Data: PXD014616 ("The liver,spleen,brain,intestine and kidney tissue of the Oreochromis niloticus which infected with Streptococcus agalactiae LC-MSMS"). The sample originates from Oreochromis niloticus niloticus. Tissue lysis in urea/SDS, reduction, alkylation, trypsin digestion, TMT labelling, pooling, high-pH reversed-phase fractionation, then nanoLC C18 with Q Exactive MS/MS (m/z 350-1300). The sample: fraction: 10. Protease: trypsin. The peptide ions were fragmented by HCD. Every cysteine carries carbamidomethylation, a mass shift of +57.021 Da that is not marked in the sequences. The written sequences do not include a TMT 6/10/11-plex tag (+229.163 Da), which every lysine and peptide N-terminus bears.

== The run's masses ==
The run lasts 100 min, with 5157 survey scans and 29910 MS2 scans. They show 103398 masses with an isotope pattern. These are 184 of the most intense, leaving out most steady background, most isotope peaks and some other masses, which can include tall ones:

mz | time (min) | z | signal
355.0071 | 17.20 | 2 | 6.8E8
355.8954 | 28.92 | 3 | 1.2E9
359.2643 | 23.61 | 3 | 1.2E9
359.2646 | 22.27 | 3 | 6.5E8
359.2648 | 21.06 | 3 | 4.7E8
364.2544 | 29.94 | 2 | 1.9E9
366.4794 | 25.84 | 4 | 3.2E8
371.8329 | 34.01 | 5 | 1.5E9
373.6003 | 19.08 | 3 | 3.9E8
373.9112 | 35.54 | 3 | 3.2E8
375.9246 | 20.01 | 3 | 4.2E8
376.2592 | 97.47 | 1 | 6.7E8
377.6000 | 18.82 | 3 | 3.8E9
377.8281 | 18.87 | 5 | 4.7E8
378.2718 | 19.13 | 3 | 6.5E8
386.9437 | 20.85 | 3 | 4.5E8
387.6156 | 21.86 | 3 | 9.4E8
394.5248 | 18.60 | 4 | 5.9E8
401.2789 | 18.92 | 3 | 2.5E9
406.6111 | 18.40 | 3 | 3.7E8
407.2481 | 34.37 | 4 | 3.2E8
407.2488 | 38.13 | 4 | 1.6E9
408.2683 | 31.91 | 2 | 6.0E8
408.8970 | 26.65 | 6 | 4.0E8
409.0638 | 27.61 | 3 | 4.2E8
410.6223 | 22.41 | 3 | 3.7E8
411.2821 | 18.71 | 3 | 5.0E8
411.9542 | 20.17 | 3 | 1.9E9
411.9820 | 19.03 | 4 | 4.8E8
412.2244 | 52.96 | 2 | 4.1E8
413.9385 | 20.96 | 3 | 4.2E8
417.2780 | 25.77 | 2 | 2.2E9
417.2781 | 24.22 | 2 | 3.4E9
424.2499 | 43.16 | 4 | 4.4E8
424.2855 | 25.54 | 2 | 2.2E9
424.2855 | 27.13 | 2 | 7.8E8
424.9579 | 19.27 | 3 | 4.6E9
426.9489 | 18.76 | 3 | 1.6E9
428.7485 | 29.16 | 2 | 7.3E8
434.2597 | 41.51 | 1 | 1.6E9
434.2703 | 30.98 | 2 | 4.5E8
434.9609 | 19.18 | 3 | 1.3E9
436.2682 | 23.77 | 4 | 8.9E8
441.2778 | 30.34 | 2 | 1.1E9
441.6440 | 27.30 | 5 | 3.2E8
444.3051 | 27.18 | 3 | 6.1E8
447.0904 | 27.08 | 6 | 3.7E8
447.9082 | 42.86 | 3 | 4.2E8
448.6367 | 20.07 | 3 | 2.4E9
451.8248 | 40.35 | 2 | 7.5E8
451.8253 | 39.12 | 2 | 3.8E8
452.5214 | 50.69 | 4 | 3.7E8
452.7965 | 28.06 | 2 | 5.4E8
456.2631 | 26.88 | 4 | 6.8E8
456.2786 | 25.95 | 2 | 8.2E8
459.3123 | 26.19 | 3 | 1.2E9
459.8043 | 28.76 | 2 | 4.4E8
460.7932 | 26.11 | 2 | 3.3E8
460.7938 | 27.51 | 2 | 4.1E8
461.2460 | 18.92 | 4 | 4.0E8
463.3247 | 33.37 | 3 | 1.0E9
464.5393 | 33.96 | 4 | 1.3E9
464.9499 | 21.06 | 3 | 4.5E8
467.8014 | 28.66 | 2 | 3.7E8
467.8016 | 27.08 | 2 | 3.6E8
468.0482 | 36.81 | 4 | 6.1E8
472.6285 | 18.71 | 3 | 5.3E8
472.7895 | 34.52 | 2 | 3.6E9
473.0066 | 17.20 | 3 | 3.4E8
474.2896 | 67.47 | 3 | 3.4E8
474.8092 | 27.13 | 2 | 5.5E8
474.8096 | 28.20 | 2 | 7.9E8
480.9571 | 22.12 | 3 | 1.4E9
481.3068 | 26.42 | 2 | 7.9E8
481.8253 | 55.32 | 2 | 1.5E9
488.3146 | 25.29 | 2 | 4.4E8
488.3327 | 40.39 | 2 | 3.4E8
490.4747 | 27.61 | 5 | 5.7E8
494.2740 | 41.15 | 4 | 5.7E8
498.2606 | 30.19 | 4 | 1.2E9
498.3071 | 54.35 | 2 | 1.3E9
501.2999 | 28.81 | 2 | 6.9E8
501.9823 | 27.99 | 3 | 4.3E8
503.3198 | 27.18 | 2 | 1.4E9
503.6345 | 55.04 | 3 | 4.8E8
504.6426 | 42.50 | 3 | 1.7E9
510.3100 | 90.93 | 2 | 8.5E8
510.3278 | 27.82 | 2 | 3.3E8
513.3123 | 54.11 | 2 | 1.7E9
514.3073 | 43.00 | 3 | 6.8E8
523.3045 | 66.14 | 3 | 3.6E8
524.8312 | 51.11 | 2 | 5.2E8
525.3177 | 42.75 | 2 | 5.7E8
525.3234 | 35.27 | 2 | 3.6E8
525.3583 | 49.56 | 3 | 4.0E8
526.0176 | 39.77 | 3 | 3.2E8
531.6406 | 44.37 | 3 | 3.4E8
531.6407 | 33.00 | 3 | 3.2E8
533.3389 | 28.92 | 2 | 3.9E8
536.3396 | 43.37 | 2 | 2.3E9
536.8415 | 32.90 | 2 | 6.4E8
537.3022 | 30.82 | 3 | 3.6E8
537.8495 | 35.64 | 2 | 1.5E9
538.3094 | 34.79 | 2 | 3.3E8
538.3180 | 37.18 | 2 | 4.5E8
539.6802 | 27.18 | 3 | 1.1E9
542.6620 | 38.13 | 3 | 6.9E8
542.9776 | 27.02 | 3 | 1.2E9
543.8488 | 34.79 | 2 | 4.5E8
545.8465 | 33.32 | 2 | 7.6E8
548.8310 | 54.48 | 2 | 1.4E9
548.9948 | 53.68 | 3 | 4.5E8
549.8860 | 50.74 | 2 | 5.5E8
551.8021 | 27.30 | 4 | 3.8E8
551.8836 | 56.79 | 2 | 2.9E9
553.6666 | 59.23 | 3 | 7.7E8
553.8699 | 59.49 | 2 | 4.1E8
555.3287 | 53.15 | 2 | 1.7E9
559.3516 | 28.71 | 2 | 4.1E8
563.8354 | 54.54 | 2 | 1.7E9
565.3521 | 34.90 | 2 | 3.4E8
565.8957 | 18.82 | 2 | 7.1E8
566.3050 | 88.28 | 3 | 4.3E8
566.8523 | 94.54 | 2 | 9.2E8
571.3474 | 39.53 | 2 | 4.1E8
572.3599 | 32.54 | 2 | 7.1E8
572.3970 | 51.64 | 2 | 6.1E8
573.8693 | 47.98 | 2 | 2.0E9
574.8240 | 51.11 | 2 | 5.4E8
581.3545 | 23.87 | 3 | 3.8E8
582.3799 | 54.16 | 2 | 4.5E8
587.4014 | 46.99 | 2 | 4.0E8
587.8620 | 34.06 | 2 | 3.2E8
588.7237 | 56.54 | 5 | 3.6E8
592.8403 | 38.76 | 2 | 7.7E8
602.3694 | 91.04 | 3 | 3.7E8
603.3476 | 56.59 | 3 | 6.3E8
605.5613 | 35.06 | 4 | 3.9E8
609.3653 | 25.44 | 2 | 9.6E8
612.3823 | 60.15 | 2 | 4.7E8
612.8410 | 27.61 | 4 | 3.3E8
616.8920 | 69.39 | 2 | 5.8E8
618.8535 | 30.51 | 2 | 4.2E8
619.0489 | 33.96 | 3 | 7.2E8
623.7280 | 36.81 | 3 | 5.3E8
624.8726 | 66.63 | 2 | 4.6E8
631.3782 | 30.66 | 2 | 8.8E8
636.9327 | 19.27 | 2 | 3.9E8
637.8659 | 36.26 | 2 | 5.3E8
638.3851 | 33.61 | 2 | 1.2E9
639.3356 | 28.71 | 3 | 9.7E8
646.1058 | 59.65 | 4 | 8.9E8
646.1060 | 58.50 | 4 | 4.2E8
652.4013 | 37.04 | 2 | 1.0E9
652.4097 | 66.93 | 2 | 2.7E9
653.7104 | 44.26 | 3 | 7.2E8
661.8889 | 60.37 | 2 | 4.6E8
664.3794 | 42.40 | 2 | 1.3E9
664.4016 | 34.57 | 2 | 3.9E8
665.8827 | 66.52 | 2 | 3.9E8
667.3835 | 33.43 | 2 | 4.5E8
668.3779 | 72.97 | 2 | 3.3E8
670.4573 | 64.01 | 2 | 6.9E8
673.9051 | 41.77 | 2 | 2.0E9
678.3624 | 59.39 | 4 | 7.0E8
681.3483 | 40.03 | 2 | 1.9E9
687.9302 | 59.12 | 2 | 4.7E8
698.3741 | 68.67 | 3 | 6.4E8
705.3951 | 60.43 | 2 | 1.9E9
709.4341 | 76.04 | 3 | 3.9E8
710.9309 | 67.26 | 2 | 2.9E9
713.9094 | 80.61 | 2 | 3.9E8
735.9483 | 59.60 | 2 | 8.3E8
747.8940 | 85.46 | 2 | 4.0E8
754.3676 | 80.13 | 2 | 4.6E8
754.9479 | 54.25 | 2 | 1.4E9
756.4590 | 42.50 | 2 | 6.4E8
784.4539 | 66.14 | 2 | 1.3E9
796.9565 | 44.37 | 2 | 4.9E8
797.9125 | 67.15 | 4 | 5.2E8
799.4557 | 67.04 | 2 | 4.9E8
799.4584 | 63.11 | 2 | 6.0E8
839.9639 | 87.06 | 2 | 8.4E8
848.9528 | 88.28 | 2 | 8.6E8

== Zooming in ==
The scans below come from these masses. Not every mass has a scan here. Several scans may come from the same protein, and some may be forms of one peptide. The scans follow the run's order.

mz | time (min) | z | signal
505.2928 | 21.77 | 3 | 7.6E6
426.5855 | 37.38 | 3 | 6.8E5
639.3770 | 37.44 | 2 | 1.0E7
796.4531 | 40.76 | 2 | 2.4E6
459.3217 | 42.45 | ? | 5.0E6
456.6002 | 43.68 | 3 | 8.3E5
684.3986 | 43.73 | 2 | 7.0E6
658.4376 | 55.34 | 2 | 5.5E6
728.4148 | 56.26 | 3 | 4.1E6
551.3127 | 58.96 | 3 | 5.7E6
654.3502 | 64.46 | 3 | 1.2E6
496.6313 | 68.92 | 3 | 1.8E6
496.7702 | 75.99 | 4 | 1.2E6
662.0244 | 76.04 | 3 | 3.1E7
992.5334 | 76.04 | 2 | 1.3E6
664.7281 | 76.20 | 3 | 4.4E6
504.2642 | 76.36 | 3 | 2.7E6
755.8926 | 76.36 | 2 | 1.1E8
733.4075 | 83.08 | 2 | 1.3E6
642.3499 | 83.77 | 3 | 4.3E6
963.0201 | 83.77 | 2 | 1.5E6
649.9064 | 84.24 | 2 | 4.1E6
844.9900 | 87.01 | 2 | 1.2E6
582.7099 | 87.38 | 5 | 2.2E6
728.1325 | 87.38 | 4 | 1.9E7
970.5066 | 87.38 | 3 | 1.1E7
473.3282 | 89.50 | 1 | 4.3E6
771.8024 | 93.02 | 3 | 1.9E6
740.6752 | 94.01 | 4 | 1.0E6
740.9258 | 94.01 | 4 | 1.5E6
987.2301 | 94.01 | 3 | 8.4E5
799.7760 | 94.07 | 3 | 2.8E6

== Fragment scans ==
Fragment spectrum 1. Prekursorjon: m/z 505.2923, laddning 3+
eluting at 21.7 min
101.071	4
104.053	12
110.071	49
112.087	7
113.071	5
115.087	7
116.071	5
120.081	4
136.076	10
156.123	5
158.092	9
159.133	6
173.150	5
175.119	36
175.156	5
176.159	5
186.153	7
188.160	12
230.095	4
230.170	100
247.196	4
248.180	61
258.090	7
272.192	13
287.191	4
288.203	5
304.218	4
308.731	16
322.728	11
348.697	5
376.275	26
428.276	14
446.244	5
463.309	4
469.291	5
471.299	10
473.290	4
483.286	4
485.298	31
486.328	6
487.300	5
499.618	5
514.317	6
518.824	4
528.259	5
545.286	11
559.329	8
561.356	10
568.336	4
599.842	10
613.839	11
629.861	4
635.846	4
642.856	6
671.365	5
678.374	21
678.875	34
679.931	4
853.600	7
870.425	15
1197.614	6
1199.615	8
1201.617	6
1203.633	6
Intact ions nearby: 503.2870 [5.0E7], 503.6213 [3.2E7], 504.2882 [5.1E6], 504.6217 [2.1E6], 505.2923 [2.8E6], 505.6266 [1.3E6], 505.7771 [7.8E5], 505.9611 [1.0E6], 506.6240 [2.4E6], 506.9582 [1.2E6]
Peak labels: 175.119 y1, 288.203 y2, 545.286 y4, 870.425 y7, 287.191 b1, 322.728 b2^2, 428.276 b4^2, 485.298 b5^2, 613.839 b7^2, 158.092 y1-NH3, 528.259 y4-NH3, 499.618 prec-NH3^3, 112.087 immonium R-NH3, 230.170 tag ion
Proposed peptide: GKPNNPCLR
Probability correct: 85%
Runners-up: something else, probability 15%
Source protein: Stromal cell-derived factor 2-like 1 (SDF2L1, I3JWA8)

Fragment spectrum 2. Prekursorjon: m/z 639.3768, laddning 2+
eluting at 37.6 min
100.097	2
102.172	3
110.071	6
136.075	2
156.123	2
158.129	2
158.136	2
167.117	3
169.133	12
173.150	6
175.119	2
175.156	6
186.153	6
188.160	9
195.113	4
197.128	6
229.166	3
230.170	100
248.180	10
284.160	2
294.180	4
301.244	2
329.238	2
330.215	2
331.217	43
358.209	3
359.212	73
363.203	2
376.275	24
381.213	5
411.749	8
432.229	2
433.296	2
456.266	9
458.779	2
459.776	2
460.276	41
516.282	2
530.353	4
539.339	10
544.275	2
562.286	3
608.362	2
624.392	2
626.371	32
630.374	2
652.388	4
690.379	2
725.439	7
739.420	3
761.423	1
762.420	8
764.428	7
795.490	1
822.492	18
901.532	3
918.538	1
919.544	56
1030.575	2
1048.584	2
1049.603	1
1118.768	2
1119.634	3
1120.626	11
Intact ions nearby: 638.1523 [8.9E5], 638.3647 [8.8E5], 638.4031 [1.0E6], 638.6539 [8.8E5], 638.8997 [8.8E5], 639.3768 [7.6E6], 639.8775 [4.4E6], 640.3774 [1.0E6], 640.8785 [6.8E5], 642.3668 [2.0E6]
Peak labels: 376.275 y1, 539.339 y2, 626.371 y3, 725.439 y4, 822.492 y5, 411.749 y5^2, 919.544 y6, 460.276 y6^2, 359.212 b1, 456.266 b2, 652.388 b4, 739.420 b5, 608.362 y3-H2O, 901.532 y6-H2O, 331.217 a1, 624.392 a4, 630.374 prec-H2O^2, 167.117 int PP-CO, 169.133 int PV-CO, 195.113 int PP, 197.128 int PV, 284.160 int PVS, 294.180 int PPV, 381.213 int PPVS, 544.275 int PPVSY, 136.075 immonium Y, 230.170 tag ion
Proposed peptide: EPPVSYK
Probability correct: 99%
Source protein: Lysosomal Pro-X carboxypeptidase (PRCP, A0A669EIA6)

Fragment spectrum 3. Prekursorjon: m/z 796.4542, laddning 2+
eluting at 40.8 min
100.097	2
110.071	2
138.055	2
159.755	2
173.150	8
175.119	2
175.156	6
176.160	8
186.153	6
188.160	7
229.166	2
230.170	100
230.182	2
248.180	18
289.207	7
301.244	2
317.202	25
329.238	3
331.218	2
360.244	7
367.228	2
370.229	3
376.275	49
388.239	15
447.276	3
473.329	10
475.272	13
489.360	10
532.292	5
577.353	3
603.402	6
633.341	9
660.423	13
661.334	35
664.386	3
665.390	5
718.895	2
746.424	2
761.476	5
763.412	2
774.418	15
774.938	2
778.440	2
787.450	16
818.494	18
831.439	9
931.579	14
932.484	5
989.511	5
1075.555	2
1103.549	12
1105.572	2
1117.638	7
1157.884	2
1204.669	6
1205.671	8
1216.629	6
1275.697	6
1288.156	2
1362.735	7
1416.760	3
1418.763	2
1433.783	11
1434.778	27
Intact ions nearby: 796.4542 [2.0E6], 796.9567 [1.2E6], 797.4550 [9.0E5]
Peak labels: 376.275 y1, 489.360 y2, 603.402 y3, 660.423 y4, 761.476 y5, 818.494 y6, 931.579 y7, 1117.638 y9, 1204.669 y10, 1275.697 y11, 317.202 b1, 388.239 b2, 475.272 b3, 532.292 b4, 661.334 b5, 774.418 b6, 831.439 b7, 932.484 b8, 989.511 b9, 1103.549 b10, 1216.629 b11, 370.229 b2-H2O, 289.207 a1, 360.244 a2, 447.276 a3, 633.341 a5, 746.424 a6, 1075.555 a10, 787.450 prec-H2O^2, 230.170 tag ion, 1205.671 y10 iso1
Proposed peptide: SASGELGTGNIK
Probability correct: 99%
Source protein: DNA sliding clamp PCNA (PCNA, A0A669EG94)

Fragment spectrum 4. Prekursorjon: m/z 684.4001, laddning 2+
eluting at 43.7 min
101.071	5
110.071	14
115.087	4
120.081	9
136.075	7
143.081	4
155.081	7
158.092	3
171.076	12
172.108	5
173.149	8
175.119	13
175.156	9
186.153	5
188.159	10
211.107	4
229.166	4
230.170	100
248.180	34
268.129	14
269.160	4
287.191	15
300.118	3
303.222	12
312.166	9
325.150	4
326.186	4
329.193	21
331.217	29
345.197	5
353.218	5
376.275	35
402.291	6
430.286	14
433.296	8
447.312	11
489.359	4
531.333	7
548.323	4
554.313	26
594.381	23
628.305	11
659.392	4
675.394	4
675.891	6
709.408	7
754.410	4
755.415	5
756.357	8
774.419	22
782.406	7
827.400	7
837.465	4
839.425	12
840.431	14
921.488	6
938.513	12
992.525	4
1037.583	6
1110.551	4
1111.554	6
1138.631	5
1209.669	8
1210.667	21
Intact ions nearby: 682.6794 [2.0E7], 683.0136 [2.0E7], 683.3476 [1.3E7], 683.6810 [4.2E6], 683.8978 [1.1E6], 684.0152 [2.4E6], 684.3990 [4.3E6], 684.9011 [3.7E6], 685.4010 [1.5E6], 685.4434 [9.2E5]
Peak labels: 376.275 y1, 447.312 y2, 594.381 y3, 709.408 y4, 837.465 y5, 938.513 y6, 1037.583 y7, 331.217 b1, 430.286 b2, 531.333 b3, 659.392 b4, 774.419 b5, 921.488 b6, 992.525 b7, 303.222 a1, 402.291 a2, 675.394 prec-H2O^2, 675.891 prec-NH3^2, 101.071 immonium Q, 120.081 immonium F, 230.170 tag ion
Proposed peptide: TVTQDFAK
Probability correct: 99%
Source protein: Lysosomal Pro-X carboxypeptidase (PRCP, A0A669EIA6)

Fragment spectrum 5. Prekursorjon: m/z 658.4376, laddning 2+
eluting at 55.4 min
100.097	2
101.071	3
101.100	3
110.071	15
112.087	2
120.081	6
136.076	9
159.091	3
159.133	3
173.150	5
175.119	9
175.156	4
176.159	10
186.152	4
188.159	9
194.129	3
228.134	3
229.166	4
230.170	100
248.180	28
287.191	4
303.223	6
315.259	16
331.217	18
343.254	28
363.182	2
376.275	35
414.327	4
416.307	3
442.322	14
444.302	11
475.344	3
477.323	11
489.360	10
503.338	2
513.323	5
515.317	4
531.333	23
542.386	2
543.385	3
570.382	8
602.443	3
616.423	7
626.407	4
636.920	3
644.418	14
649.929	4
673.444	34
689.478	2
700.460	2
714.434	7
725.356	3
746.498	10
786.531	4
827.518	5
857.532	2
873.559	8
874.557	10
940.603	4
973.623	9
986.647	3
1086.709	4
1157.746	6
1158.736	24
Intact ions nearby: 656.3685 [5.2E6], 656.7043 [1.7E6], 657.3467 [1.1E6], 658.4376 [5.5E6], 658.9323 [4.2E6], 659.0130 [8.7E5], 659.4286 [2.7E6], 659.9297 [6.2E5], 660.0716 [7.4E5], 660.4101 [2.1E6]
Peak labels: 376.275 y1, 489.360 y2, 602.443 y3, 689.478 y4, 746.498 y5, 874.557 y6, 973.623 y7, 343.254 b1, 442.322 b2, 570.382 b3, 714.434 b5, 827.518 b6, 940.603 b7, 857.532 y6-NH3, 315.259 a1, 414.327 a2, 542.386 a3, 649.929 prec-NH3^2, 101.071 immonium Q, 230.170 tag ion
Proposed peptide: LVQGSILK
Probability correct: 95%
Source protein: DNA sliding clamp PCNA (PCNA, A0A669EG94)
Apparently also in the isolation window: TISLPVTK (2+, m/z 658.93): 444.302 b2, 477.323 y2, 531.333 b3, 644.418 b4, 673.444 y4, 786.531 y5, 873.559 y6, 986.647 y7

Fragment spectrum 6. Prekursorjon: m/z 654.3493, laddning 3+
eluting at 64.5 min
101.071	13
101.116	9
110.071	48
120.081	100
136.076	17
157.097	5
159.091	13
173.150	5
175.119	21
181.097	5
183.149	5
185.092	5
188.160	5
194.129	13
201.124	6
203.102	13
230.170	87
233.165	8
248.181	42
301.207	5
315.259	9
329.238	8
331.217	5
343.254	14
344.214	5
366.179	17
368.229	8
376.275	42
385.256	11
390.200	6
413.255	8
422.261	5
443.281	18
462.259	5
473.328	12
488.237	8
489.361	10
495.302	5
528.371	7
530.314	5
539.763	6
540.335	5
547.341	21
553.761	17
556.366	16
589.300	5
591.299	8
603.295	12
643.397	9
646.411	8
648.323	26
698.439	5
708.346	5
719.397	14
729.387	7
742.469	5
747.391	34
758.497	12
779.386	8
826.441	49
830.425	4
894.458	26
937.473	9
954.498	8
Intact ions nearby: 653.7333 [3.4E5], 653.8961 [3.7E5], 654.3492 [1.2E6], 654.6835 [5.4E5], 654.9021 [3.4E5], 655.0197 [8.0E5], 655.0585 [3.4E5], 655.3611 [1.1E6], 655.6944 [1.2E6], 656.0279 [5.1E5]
Peak labels: 175.119 y1, 385.256 y3, 729.387 y6, 826.441 y7, 954.498 y8, 331.217 b1, 462.259 b2, 591.299 b3, 648.323 b4, 747.391 b5, 894.458 b6, 368.229 y3-NH3, 937.473 y8-NH3, 719.397 a5, 101.071 immonium Q, 120.081 immonium F, 230.170 tag ion
Proposed peptide: TMEGVFIQPSQEPLR
Probability correct: 99%
Source protein: Stromal cell-derived factor 2-like 1 (SDF2L1, I3JWA8)

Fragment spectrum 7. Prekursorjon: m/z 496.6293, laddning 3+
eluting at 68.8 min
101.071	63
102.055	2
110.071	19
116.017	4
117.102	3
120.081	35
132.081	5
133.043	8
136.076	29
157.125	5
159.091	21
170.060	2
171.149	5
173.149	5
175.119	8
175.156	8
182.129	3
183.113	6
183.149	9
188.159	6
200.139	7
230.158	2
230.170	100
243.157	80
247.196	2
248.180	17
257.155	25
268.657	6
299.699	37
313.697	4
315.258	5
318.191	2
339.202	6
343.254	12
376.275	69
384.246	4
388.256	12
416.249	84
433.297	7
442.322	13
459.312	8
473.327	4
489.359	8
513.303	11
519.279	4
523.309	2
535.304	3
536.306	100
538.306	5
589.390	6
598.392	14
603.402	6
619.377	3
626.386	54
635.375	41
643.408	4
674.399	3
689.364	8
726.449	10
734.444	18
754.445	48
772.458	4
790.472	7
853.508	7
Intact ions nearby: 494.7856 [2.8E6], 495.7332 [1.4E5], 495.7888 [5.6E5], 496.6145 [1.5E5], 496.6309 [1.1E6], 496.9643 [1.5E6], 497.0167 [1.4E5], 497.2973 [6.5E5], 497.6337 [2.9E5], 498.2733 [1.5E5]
Peak labels: 376.275 y1, 536.306 y2, 268.657 y2^2, 635.375 y3, 318.191 y3^2, 734.444 y4, 416.249 b1, 513.303 b2, 626.386 b3, 754.445 b4, 853.508 b5, 519.279 y2-NH3, 388.256 a1, 598.392 a3, 726.449 a4, 339.202 int PIQ, 101.071 immonium Q, 133.043 immonium C(cam), 159.091 immonium W, 230.170 tag ion
Proposed peptide: WPIQVVCK
Probability correct: 99%
Source protein: Lysosomal Pro-X carboxypeptidase (PRCP, A0A669EIA6)

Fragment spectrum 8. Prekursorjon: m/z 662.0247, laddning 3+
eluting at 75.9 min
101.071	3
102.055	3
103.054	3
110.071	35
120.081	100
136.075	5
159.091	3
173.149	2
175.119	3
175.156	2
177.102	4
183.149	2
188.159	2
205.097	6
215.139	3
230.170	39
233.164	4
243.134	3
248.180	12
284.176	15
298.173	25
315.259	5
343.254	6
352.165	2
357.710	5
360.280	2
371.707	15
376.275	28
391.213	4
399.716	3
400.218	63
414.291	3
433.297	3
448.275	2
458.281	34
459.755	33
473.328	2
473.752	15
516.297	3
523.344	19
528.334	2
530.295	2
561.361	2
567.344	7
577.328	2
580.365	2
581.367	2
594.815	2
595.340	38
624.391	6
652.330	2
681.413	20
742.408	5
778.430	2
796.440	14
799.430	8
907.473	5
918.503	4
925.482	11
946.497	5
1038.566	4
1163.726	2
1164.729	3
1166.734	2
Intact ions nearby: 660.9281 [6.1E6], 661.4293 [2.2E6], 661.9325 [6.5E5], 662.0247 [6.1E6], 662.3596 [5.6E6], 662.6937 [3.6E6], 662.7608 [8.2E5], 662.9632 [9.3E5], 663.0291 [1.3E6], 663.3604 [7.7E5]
Peak labels: 376.275 y1, 523.344 y2, 624.391 y3, 681.413 y4, 796.440 y5, 925.482 y6, 1038.566 y7, 343.254 b1, 458.281 b2, 595.340 b3, 298.173 b3^2, 742.408 b4, 371.707 b4^2, 799.430 b5, 400.218 b5^2, 946.497 b6, 473.752 b6^2, 530.295 b7^2, 594.815 b8^2, 652.330 b9^2, 778.430 y5-H2O, 907.473 y6-H2O, 577.328 b3-H2O, 391.213 b5-H2O^2, 315.259 a1, 567.344 a3, 918.503 a6, 177.102 int FG-CO, 205.097 int FG, 215.139 int LE-CO, 243.134 int LE, 352.165 int FGF, 102.055 immonium E, 110.071 immonium H, 120.081 immonium F, 230.170 tag ion
Proposed peptide: IDHFGFLEDGTFK
Probability correct: 99%
Source protein: Lysosomal Pro-X carboxypeptidase (PRCP, A0A669EIA6)

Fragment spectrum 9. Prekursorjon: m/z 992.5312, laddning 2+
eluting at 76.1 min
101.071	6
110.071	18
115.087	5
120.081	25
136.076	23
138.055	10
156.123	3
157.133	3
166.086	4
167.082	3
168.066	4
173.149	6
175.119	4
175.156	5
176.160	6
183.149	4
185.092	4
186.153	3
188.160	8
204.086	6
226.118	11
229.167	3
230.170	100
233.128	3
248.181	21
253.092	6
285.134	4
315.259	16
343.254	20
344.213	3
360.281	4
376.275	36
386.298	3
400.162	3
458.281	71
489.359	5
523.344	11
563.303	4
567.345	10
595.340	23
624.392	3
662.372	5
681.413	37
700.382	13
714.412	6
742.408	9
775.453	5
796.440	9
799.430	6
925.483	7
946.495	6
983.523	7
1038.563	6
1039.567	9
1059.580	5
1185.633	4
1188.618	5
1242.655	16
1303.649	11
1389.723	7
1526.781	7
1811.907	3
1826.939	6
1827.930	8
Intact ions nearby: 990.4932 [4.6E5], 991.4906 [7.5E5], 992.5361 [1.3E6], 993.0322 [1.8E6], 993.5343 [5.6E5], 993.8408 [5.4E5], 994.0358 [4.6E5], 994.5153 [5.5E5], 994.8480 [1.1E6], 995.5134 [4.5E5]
The same neutral mass as scan 8, at another charge and at about the same time. The peaks in common include that scan's b6, y1, y2, y3, y4, y5, y6 and y7.
Peak labels: 376.275 y1, 523.344 y2, 624.392 y3, 681.413 y4, 796.440 y5, 925.483 y6, 1038.563 y7, 1185.633 y8, 1242.655 y9, 1389.723 y10, 1526.781 y11, 343.254 b1, 458.281 b2, 595.340 b3, 742.408 b4, 799.430 b5, 946.495 b6, 1059.580 b7, 1188.618 b8, 1303.649 b9, 315.259 a1, 567.345 a3, 714.412 a4, 983.523 prec-H2O^2, 253.092 int DH, 285.134 int HF, 400.162 int DHF, 110.071 immonium H, 120.081 immonium F, 230.170 tag ion
Proposed peptide: IDHFGFLEDGTFK
Probability correct: 99%
Source protein: Lysosomal Pro-X carboxypeptidase (PRCP, A0A669EIA6)

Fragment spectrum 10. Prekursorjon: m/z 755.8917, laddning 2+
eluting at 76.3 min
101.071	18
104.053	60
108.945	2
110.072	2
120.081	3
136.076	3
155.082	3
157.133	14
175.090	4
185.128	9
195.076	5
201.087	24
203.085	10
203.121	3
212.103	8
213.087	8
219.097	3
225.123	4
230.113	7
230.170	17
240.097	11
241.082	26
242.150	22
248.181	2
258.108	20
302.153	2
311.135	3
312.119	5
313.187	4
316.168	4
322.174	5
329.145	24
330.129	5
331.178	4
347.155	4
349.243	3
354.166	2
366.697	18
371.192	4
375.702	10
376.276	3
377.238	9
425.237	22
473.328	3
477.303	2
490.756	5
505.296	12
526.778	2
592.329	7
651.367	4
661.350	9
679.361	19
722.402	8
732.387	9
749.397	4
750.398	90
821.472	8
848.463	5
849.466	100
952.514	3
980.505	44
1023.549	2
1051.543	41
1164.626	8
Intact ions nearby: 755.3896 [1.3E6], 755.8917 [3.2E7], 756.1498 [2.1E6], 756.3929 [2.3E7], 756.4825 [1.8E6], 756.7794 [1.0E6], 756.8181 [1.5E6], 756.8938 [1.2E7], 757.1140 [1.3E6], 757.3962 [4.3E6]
Peak labels: 219.097 y2, 347.155 y3, 377.238 b1, 505.296 b2, 592.329 b3, 679.361 b4, 750.398 b5, 849.466 b6, 980.505 b7, 1051.543 b8, 1164.626 b9, 201.087 y2-H2O, 329.145 y3-H2O, 330.129 y3-NH3, 661.350 b4-H2O, 732.387 b5-H2O, 349.243 a1, 477.303 a2, 651.367 a4, 722.402 a5, 821.472 a6, 952.514 a7, 1023.549 a8, 157.133 int AL-CO, 175.090 int MA-CO, 185.128 int AL, 203.085 int MA, 230.113 int QE-CO, 240.097 int QE-H2O, 242.150 int LQ, 258.108 int QE, 302.153 int AVM, 313.187 int ALQ, 316.168 int MAL, 371.192 int LQE, 101.071 immonium Q, 104.053 immonium M, 120.081 immonium F, 230.170 tag ion
Proposed peptide: FQSSAVMALQEA
Probability correct: 99%
Source protein: Core Histone H2A/H2B/H3 domain-containing protein (A0A669BLF9)

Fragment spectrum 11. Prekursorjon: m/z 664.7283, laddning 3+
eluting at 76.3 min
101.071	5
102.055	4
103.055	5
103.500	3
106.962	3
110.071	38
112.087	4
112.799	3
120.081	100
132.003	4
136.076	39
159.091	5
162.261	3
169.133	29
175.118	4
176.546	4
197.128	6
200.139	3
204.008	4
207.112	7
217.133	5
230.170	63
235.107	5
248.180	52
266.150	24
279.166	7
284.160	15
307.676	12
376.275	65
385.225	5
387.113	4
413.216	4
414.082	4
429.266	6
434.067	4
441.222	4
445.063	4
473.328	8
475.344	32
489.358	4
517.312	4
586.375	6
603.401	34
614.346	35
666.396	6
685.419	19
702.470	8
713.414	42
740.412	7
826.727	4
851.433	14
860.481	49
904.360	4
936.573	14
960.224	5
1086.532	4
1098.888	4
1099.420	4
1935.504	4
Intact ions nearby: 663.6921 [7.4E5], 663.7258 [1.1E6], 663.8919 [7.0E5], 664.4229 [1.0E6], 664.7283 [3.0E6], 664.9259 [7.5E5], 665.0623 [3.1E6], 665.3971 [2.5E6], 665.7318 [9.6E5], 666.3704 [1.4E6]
Peak labels: 376.275 y1, 475.344 y2, 603.401 y3, 702.470 y4, 936.573 y6, 429.266 b2, 614.346 b4, 713.414 b5, 860.481 b6, 586.375 y3-NH3, 685.419 a5, 169.133 int PV-CO, 197.128 int PV, 207.112 int SF-CO, 235.107 int SF, 266.150 int PVS-H2O, 284.160 int PVS, 413.216 int QQGV, 101.071 immonium Q, 120.081 immonium F, 230.170 tag ion
Proposed peptide: AQQGVFPVSFVQVK
Probability correct: 99%
Source protein: Dedicator of cytokinesis 2 (DOCK2, I3JBP7)

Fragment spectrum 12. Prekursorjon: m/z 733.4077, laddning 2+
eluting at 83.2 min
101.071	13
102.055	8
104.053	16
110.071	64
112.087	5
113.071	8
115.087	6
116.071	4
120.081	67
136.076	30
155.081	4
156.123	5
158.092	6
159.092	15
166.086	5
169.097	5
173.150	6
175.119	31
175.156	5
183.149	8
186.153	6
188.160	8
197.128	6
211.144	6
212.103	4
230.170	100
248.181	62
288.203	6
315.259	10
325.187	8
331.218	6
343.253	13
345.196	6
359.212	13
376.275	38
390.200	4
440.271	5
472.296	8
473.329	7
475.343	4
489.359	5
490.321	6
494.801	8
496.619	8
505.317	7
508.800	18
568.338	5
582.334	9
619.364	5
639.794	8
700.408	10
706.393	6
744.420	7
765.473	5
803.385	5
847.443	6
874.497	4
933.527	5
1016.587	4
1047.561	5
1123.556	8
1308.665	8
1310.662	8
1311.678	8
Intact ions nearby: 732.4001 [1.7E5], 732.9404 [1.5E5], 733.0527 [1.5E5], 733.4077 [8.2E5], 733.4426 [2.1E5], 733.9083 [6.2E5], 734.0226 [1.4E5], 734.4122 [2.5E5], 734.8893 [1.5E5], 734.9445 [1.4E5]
Peak labels: 175.119 y1, 847.443 y7, 1123.556 y9, 343.253 b1, 490.321 b2, 619.364 b3, 706.393 b4, 933.527 b6, 1047.561 b7, 158.092 y1-NH3, 315.259 a1, 102.055 immonium E, 104.053 immonium M, 112.087 immonium R-NH3, 120.081 immonium F, 230.170 tag ion
Proposed peptide: LFESINNLMR
Probability correct: 85%
Runners-up: something else, probability 15%
Source protein: Dedicator of cytokinesis 2 (DOCK2, I3JBP7)

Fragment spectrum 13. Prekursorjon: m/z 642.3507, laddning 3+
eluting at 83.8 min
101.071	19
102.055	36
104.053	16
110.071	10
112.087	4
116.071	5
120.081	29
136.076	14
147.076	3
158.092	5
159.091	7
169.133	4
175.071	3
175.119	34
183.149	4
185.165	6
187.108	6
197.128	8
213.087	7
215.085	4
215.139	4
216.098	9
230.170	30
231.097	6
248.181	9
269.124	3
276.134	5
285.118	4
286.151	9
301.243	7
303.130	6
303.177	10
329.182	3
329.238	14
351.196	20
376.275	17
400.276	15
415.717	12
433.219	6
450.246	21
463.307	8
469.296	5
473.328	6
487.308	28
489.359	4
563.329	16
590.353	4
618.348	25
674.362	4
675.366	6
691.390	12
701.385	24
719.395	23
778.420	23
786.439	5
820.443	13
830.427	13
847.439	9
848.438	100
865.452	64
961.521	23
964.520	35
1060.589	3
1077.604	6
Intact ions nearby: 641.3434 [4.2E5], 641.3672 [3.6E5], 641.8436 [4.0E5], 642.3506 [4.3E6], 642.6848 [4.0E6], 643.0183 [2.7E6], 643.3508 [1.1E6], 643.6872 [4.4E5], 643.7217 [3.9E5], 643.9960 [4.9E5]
Peak labels: 175.119 y1, 303.177 y2, 450.246 y3, 563.329 y4, 691.390 y5, 778.420 y6, 865.452 y7, 964.520 y8, 1077.604 y9, 329.238 b1, 400.276 b2, 487.308 b3, 618.348 b4, 719.395 b5, 848.438 b6, 961.521 b7, 1060.589 b8, 158.092 y1-NH3, 286.151 y2-NH3, 433.219 y3-NH3, 674.362 y5-NH3, 847.439 y7-H2O, 469.296 b3-H2O, 701.385 b5-H2O, 830.427 b6-H2O, 301.243 a1, 590.353 a4, 820.443 a6, 147.076 int SS-CO, 175.071 int SS, 187.108 int VS, 213.087 int TE-H2O, 216.098 int SQ, 231.097 int TE, 276.134 int FQ, 285.118 int SSQ-H2O, 303.130 int SSQ, 329.182 int SQL, 101.071 immonium Q, 102.055 immonium E, 104.053 immonium M, 112.087 immonium R-NH3, 120.081 immonium F, 230.170 tag ion
Proposed peptide: VASMTEIVSSQLFQR
Probability correct: 99%
Source protein: Dedicator of cytokinesis 2 (DOCK2, I3JBP7)

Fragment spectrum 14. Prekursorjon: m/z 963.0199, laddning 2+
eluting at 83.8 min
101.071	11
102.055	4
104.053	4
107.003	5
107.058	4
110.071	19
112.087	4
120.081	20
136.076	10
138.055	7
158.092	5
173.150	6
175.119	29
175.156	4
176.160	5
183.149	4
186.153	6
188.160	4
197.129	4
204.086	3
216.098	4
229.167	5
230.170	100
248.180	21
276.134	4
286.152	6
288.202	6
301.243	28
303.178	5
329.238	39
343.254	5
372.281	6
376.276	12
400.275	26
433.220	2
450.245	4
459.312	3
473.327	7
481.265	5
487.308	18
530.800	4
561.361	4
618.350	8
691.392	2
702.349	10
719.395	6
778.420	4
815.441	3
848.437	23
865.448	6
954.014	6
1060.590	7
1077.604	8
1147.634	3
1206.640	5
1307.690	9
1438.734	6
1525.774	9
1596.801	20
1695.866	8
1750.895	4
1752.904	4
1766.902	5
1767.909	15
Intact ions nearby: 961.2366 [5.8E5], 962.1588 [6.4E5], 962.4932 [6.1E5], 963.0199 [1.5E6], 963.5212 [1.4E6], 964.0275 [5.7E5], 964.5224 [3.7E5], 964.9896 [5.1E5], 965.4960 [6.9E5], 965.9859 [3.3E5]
The same neutral mass as scan 13, in a different charge state and at about the same time. Recurring here: scan 13's b8, y1, y2, y3, y5, y6, y7 and y9.
Peak labels: 175.119 y1, 303.178 y2, 450.245 y3, 691.392 y5, 778.420 y6, 865.448 y7, 1077.604 y9, 1206.640 y10, 1307.690 y11, 1438.734 y12, 1525.774 y13, 1596.801 y14, 329.238 b1, 400.275 b2, 487.308 b3, 618.350 b4, 719.395 b5, 848.437 b6, 1060.590 b8, 158.092 y1-NH3, 286.152 y2-NH3, 433.220 y3-NH3, 301.243 a1, 372.281 a2, 459.312 a3, 954.014 prec-H2O^2, 216.098 int SQ, 276.134 int FQ, 101.071 immonium Q, 102.055 immonium E, 104.053 immonium M, 112.087 immonium R-NH3, 120.081 immonium F, 230.170 tag ion
Proposed peptide: VASMTEIVSSQLFQR
Probability correct: 99%
Source protein: Dedicator of cytokinesis 2 (DOCK2, I3JBP7)

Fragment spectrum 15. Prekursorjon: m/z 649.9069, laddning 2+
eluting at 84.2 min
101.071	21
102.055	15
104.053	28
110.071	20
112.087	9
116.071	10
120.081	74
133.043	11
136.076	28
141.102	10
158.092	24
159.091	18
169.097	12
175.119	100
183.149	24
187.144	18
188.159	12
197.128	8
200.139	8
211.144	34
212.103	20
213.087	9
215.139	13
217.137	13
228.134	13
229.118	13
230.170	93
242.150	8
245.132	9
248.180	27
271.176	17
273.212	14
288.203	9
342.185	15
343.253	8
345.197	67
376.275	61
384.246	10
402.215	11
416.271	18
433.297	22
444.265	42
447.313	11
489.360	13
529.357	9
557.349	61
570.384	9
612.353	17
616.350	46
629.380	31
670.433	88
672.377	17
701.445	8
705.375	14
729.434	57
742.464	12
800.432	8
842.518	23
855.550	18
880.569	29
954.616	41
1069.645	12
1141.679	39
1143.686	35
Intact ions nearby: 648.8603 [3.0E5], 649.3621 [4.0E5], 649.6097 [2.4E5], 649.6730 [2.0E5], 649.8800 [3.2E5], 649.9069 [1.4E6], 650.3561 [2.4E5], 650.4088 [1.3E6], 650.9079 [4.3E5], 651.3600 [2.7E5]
Peak labels: 175.119 y1, 288.203 y2, 629.380 y5, 742.464 y6, 855.550 y7, 954.616 y8, 345.197 b1, 444.265 b2, 557.349 b3, 670.433 b4, 880.569 b6, 158.092 y1-NH3, 271.176 y2-NH3, 402.215 y3-NH3, 612.353 y5-NH3, 416.271 a2, 529.357 a3, 342.185 int PLM, 104.053 immonium M, 112.087 immonium R-NH3, 230.170 tag ion
Proposed peptide: DVLLPLMLR
Probability correct: 99%
Source protein: Dedicator of cytokinesis 2 (DOCK2, I3JBP7)

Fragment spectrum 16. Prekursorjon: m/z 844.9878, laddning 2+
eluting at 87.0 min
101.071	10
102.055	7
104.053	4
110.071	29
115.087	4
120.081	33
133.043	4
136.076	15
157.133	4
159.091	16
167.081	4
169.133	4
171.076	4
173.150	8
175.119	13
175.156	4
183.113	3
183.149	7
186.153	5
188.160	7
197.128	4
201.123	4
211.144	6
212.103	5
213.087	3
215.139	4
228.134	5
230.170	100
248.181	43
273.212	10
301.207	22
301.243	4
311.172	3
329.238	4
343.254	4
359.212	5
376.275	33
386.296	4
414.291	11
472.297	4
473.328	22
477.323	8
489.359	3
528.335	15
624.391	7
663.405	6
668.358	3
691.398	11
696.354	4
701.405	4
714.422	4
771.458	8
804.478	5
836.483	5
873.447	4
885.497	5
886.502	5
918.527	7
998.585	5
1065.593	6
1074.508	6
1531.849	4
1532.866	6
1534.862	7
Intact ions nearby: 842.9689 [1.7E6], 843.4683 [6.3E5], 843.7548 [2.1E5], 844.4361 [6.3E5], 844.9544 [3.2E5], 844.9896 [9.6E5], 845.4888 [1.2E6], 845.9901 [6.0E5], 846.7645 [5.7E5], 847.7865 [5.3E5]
Peak labels: 376.275 y1, 477.323 y2, 624.391 y3, 771.458 y4, 885.497 y5, 998.585 y6, 301.207 b1, 414.291 b2, 528.335 b3, 691.398 b4, 804.478 b5, 918.527 b6, 1065.593 b7, 273.212 a1, 386.296 a2, 663.405 a4, 836.483 prec-NH3^2, 120.081 immonium F, 136.076 immonium Y, 230.170 tag ion, 886.502 y5 iso1
Proposed peptide: ALNYLNFFTK
Probability correct: 99%
Source protein: DNA sliding clamp PCNA (PCNA, A0A669EG94)

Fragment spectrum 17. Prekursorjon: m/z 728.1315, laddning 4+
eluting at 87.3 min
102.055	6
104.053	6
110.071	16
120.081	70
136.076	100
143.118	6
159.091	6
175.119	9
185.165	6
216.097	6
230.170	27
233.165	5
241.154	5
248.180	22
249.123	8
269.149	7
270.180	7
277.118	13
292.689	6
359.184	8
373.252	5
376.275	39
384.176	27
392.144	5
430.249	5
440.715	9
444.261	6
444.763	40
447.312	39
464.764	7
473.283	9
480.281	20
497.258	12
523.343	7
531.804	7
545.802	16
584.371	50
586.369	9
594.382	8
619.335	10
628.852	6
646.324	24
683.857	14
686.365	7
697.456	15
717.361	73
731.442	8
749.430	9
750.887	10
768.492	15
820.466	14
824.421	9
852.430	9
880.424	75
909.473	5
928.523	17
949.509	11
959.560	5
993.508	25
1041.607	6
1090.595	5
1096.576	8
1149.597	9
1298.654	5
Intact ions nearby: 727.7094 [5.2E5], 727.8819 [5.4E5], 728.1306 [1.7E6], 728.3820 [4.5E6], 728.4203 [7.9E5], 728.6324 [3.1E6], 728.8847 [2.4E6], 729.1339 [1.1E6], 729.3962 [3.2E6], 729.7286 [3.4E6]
Peak labels: 376.275 y1, 447.312 y2, 584.371 y3, 292.689 y3^2, 697.456 y4, 768.492 y5, 928.523 y6, 464.764 y6^2, 1041.607 y7, 628.852 y9^2, 686.365 y10^2, 750.887 y11^2, 824.421 y12^2, 909.473 y14^2, 430.249 b2, 646.324 b4, 717.361 b5, 880.424 b6, 993.508 b7, 1149.597 b9, 852.430 a6, 216.097 int TN, 249.123 int FE-CO, 270.180 int LVG, 277.118 int FE, 392.144 int FED, 102.055 immonium E, 110.071 immonium H, 120.081 immonium F, 136.076 immonium Y, 230.170 tag ion
Proposed peptide: EASEAYLVGLFEDTNLCAIHAK
Probability correct: 99%
Source protein: Core Histone H2A/H2B/H3 domain-containing protein (A0A669BLF9)

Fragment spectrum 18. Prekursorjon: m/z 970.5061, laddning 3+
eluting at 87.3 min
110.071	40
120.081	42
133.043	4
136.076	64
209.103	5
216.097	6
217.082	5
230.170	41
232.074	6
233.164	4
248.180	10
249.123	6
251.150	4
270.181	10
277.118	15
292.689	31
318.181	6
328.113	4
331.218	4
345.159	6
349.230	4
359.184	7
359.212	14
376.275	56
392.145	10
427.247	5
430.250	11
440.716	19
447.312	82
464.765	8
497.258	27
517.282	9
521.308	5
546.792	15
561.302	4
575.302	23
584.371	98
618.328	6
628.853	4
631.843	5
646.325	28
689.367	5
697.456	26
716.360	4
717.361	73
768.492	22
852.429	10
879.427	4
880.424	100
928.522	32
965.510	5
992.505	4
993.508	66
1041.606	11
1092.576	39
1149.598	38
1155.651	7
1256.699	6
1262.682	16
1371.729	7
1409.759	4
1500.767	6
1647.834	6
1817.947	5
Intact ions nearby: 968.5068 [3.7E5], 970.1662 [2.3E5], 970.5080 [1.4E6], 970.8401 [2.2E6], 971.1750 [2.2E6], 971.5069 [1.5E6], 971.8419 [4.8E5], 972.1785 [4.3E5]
The same neutral mass as scan 17, at another charge and at about the same time. The peaks in common include scan 17's y3, y3^2, y4, y5, y6, y6^2, y7 and y9^2.
Peak labels: 376.275 y1, 447.312 y2, 584.371 y3, 292.689 y3^2, 697.456 y4, 349.230 y4^2, 768.492 y5, 928.522 y6, 464.765 y6^2, 1041.606 y7, 521.308 y7^2, 1155.651 y8, 1256.699 y9, 628.853 y9^2, 1371.729 y10, 1500.767 y11, 1647.834 y12, 1817.947 y14, 359.212 b1, 430.250 b2, 517.282 b3, 646.325 b4, 717.361 b5, 880.424 b6, 993.508 b7, 1092.576 b8, 1149.598 b9, 1262.682 b10, 1409.759 b11, 331.218 a1, 618.328 a4, 689.367 a5, 852.429 a6, 965.510 a7, 209.103 int HA, 216.097 int TN, 217.082 int SE, 232.074 int CA, 249.123 int FE-CO, 251.150 int IH, 270.181 int LVG, 277.118 int FE, 318.181 int GLF, 345.159 int LCA, 392.145 int FED, 110.071 immonium H, 120.081 immonium F, 133.043 immonium C(cam), 136.076 immonium Y, 230.170 tag ion
Proposed peptide: EASEAYLVGLFEDTNLCAIHAK
Probability correct: 99%
Source protein: Core Histone H2A/H2B/H3 domain-containing protein (A0A669BLF9)

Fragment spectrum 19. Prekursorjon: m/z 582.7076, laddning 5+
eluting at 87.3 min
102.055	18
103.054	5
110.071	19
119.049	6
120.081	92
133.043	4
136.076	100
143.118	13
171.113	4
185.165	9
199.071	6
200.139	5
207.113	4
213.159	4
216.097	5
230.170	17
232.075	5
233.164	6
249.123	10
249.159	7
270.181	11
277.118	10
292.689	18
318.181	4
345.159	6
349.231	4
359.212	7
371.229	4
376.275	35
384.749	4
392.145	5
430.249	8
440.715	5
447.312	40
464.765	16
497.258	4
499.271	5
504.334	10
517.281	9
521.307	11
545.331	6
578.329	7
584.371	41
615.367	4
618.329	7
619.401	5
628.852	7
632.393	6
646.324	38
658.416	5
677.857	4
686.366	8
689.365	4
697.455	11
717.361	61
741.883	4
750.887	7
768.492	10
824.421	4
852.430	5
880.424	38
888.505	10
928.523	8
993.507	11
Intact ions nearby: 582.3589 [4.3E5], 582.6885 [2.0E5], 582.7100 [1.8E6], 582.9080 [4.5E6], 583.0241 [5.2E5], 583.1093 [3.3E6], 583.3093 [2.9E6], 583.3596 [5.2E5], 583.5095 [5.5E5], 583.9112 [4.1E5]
The same neutral mass as scan 17, at another charge and at about the same time. Recurring here: that scan's y4, y5, y6, y6^2, y9^2, y10^2, y11^2 and y12^2.
Peak labels: 376.275 y1, 447.312 y2, 584.371 y3, 292.689 y3^2, 697.455 y4, 349.231 y4^2, 768.492 y5, 384.749 y5^2, 928.523 y6, 464.765 y6^2, 521.307 y7^2, 578.329 y8^2, 628.852 y9^2, 686.366 y10^2, 750.887 y11^2, 824.421 y12^2, 359.212 b1, 430.249 b2, 517.281 b3, 646.324 b4, 717.361 b5, 880.424 b6, 993.507 b7, 677.857 y10-NH3^2, 741.883 y11-H2O^2, 499.271 b3-H2O, 618.329 a4, 689.365 a5, 852.430 a6, 143.118 int GL-CO, 171.113 int GL, 185.165 int LV-CO, 213.159 int LV, 216.097 int TN, 232.075 int CA, 249.123 int FE-CO, 270.181 int LVG, 277.118 int FE, 318.181 int GLF, 345.159 int LCA, 392.145 int FED, 102.055 immonium E, 110.071 immonium H, 120.081 immonium F, 133.043 immonium C(cam), 136.076 immonium Y, 230.170 tag ion
Proposed peptide: EASEAYLVGLFEDTNLCAIHAK
Probability correct: 99%
Source protein: Core Histone H2A/H2B/H3 domain-containing protein (A0A669BLF9)

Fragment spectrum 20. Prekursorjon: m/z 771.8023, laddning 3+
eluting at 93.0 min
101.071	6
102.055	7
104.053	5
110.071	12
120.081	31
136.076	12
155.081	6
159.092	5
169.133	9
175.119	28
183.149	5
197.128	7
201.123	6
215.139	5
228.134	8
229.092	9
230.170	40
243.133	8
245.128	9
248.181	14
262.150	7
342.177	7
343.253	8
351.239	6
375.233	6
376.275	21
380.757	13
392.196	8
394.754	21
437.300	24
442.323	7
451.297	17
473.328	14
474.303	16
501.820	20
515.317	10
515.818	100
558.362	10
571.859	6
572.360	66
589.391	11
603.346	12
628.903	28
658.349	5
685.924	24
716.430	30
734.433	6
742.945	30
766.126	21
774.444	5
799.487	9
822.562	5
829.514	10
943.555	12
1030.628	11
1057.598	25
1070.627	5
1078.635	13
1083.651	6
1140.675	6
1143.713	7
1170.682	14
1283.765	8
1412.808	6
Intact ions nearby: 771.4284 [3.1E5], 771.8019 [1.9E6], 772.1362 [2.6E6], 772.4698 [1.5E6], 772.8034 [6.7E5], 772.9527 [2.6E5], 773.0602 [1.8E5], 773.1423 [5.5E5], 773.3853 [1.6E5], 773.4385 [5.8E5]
Peak labels: 175.119 y1, 262.150 y2, 375.233 y3, 474.303 y4, 603.346 y5, 716.430 y6, 829.514 y7, 943.555 y8, 1057.598 y9, 1170.682 y10, 1283.765 y11, 1412.808 y12, 351.239 b2^2, 394.754 b3^2, 451.297 b4^2, 1030.628 b5, 515.818 b5^2, 1143.713 b6, 572.360 b6^2, 628.903 b7^2, 685.924 b8^2, 742.945 b9^2, 799.487 b10^2, 245.128 y2-NH3, 734.433 b9-NH3^2, 766.126 prec-NH3^3, 201.123 int SL, 215.139 int LE-CO, 228.134 int LN, 229.092 int NN, 243.133 int LE, 342.177 int LNN, 102.055 immonium E, 230.170 tag ion
Proposed peptide: KNSLELLNNILEVLSR
Probability correct: 99%
Source protein: Dedicator of cytokinesis 2 (DOCK2, I3JBP7)

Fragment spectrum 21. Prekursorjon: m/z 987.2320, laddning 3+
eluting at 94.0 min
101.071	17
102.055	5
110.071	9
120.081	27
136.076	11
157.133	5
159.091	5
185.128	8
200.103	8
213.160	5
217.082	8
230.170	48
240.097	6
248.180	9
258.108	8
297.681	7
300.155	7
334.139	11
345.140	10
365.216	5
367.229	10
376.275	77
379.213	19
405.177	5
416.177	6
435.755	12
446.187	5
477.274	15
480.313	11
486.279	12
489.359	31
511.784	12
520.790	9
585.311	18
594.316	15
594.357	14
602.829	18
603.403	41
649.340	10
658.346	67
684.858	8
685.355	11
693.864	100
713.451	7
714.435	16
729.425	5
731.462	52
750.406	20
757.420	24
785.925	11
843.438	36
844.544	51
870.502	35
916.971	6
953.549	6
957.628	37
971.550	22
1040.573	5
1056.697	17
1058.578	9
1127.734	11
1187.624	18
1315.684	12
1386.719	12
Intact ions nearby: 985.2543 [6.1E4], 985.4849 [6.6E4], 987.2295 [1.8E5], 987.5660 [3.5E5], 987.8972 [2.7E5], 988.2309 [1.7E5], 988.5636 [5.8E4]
Peak labels: 376.275 y1, 489.359 y2, 603.403 y3, 731.462 y4, 844.544 y5, 957.628 y6, 1056.697 y7, 1127.734 y8, 367.229 b1, 480.313 b2, 594.357 b3, 297.681 b3^2, 757.420 b4, 379.213 b4^2, 870.502 b5, 435.755 b5^2, 971.550 b6, 486.279 b6^2, 1058.578 b7, 1187.624 b8, 594.316 b8^2, 1315.684 b9, 658.346 b9^2, 1386.719 b10, 693.864 b10^2, 750.406 b11^2, 785.925 b12^2, 843.438 b13^2, 916.971 b14^2, 713.451 y4-H2O, 714.435 y4-NH3, 477.274 b6-H2O^2, 1040.573 b7-H2O, 520.790 b7-H2O^2, 585.311 b8-H2O^2, 649.340 b9-H2O^2, 684.858 b10-H2O^2, 685.355 b10-NH3^2, 729.425 a4, 157.133 int AL-CO, 185.128 int AL, 200.103 int QA, 213.160 int VL, 217.082 int SE, 240.097 int EQ-H2O, 258.108 int EQ, 300.155 int LAD, 334.139 int ADF, 345.140 int SEQ, 405.177 int ADFA, 416.177 int SEQA, 446.187 int TSEQ, 101.071 immonium Q, 102.055 immonium E, 110.071 immonium H, 120.081 immonium F, 136.076 immonium Y, 230.170 tag ion
Proposed peptide: HLNYLTSEQALADFAVLIQNLK
Probability correct: 99%
Source protein: Lysosomal Pro-X carboxypeptidase (PRCP, A0A669EIA6)

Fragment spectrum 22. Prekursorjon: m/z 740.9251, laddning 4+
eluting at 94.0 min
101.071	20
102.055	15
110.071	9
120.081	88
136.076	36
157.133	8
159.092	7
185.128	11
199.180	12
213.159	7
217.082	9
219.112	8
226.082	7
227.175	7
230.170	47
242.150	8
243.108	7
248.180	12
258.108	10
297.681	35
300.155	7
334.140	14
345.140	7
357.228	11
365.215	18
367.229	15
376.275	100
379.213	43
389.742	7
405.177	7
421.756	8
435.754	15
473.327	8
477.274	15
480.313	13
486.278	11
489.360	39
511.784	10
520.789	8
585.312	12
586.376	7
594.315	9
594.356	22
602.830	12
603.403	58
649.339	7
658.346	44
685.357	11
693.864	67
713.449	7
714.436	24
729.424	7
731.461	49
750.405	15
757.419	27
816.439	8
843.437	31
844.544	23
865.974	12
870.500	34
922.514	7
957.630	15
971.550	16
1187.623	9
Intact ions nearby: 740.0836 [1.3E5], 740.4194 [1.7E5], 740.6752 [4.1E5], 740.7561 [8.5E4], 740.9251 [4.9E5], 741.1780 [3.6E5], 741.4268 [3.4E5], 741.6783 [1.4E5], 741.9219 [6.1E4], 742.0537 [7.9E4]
Peak labels: 376.275 y1, 489.360 y2, 603.403 y3, 731.461 y4, 844.544 y5, 957.630 y6, 367.229 b1, 480.313 b2, 594.356 b3, 297.681 b3^2, 757.419 b4, 379.213 b4^2, 870.500 b5, 435.754 b5^2, 971.550 b6, 486.278 b6^2, 1187.623 b8, 594.315 b8^2, 658.346 b9^2, 693.864 b10^2, 750.405 b11^2, 843.437 b13^2, 586.376 y3-NH3, 713.449 y4-H2O, 714.436 y4-NH3, 477.274 b6-H2O^2, 520.789 b7-H2O^2, 585.312 b8-H2O^2, 649.339 b9-H2O^2, 685.357 b10-NH3^2, 729.424 a4, 157.133 int AL-CO, 185.128 int AL, 199.180 int LI-CO, 213.159 int VL, 217.082 int SE, 219.112 int FA, 227.175 int LI, 242.150 int IQ, 243.108 int QN, 258.108 int EQ, 300.155 int LAD, 334.140 int ADF, 345.140 int SEQ, 405.177 int ADFA, 101.071 immonium Q, 102.055 immonium E, 110.071 immonium H, 120.081 immonium F, 136.076 immonium Y, 230.170 tag ion
Proposed peptide: HLNYLTSEQALADFAVLIQNLK with an M+1 precursor
Probability correct: 99%
Source protein: Lysosomal Pro-X carboxypeptidase (PRCP, A0A669EIA6)

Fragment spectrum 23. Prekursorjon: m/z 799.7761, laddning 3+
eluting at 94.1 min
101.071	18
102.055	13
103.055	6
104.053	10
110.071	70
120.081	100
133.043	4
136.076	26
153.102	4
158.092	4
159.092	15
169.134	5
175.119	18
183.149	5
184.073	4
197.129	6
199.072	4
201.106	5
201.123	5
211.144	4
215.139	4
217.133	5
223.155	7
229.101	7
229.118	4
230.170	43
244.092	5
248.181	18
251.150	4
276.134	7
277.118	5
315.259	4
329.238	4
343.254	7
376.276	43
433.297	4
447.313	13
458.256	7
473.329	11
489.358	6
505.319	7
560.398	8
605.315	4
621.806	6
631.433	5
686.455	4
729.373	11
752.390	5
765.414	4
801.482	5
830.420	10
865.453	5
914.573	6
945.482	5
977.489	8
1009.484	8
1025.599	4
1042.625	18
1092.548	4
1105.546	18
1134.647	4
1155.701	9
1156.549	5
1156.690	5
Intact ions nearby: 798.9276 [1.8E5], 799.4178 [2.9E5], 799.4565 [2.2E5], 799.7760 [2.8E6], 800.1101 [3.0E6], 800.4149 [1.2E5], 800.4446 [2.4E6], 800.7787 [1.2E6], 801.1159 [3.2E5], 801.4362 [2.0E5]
Peak labels: 175.119 y1, 686.455 y6, 914.573 y8, 1042.625 y9, 1155.701 y10, 458.256 b2, 729.373 b5, 830.420 b6, 977.489 b7, 1105.546 b8, 621.806 b9^2, 158.092 y1-NH3, 1025.599 y9-NH3, 201.123 int SL, 223.155 int HI-CO, 229.118 int DI, 244.092 int QD, 251.150 int HI, 276.134 int FQ, 101.071 immonium Q, 110.071 immonium H, 120.081 immonium F, 230.170 tag ion
Proposed peptide: NNVGDTFQHIQDIVVSLLR
Probability correct: 98%
Source protein: Dedicator of cytokinesis 2 (DOCK2, I3JBP7)

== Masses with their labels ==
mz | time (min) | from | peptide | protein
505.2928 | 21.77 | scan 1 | GKPNNPCLR | SDF2L1
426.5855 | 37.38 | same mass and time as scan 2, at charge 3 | EPPVSYK | PRCP
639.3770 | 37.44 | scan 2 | EPPVSYK | PRCP
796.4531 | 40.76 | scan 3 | SASGELGTGNIK | PCNA
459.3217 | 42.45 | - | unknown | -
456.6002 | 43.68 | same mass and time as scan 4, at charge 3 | TVTQDFAK | PRCP
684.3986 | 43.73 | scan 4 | TVTQDFAK | PRCP
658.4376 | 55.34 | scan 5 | LVQGSILK | PCNA
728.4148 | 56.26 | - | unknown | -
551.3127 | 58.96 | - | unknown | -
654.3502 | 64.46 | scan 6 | TMEGVFIQPSQEPLR | SDF2L1
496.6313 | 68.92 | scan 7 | WPIQVVCK | PRCP
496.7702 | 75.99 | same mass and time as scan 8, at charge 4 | IDHFGFLEDGTFK | PRCP
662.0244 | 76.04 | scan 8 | IDHFGFLEDGTFK | PRCP
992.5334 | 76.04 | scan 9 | IDHFGFLEDGTFK | PRCP
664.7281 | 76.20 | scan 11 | AQQGVFPVSFVQVK | DOCK2
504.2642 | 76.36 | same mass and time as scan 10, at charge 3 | FQSSAVMALQEA | Core Histone H2A/H2B/H3 domain-containing protein (A0A669BLF9)
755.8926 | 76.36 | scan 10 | FQSSAVMALQEA | Core Histone H2A/H2B/H3 domain-containing protein (A0A669BLF9)
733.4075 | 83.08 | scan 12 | LFESINNLMR | DOCK2
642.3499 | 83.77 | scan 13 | VASMTEIVSSQLFQR | DOCK2
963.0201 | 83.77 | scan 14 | VASMTEIVSSQLFQR | DOCK2
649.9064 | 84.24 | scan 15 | DVLLPLMLR | DOCK2
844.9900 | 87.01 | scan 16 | ALNYLNFFTK | PCNA
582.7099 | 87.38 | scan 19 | EASEAYLVGLFEDTNLCAIHAK | Core Histone H2A/H2B/H3 domain-containing protein (A0A669BLF9)
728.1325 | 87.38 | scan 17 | EASEAYLVGLFEDTNLCAIHAK | Core Histone H2A/H2B/H3 domain-containing protein (A0A669BLF9)
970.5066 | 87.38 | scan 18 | EASEAYLVGLFEDTNLCAIHAK | Core Histone H2A/H2B/H3 domain-containing protein (A0A669BLF9)
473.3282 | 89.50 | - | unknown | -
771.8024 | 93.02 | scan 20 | KNSLELLNNILEVLSR | DOCK2
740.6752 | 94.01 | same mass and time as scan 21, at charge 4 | HLNYLTSEQALADFAVLIQNLK | PRCP
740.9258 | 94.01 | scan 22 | HLNYLTSEQALADFAVLIQNLK with an M+1 precursor | PRCP
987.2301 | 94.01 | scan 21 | HLNYLTSEQALADFAVLIQNLK | PRCP
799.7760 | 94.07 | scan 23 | NNVGDTFQHIQDIVVSLLR | DOCK2

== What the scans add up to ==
- Scans 1 and 6: 2 peptides of Stromal cell-derived factor 2-like 1 (SDF2L1, I3JWA8). These scans cover residues 83-91 and 199-213 of its 217 residues.
- Scans 2, 4, 7, 8, 9, 21 and 22: 5 peptides of Lysosomal Pro-X carboxypeptidase (PRCP, A0A669EIA6). These scans cover residues 18-24, 32-44, 116-137, 196-203 and 280-287 of its 815 residues.
- Scans 3, 5 and 16: 3 peptides of DNA sliding clamp PCNA (PCNA, A0A669EG94). These scans cover residues 6-13, 170-181 and 208-217 of its 260 residues.
- Scans 10, 17, 18 and 19: 2 peptides of Core Histone H2A/H2B/H3 domain-containing protein (A0A669BLF9). These scans cover residues 114-145 of its 165 residues.
- Scans 11, 12, 13, 14, 15, 20 and 23: 6 peptides of Dedicator of cytokinesis 2 (DOCK2, I3JBP7). These scans cover residues 18-31, 736-745, 795-809, 814-822 and 840-874 of its 1665 residues.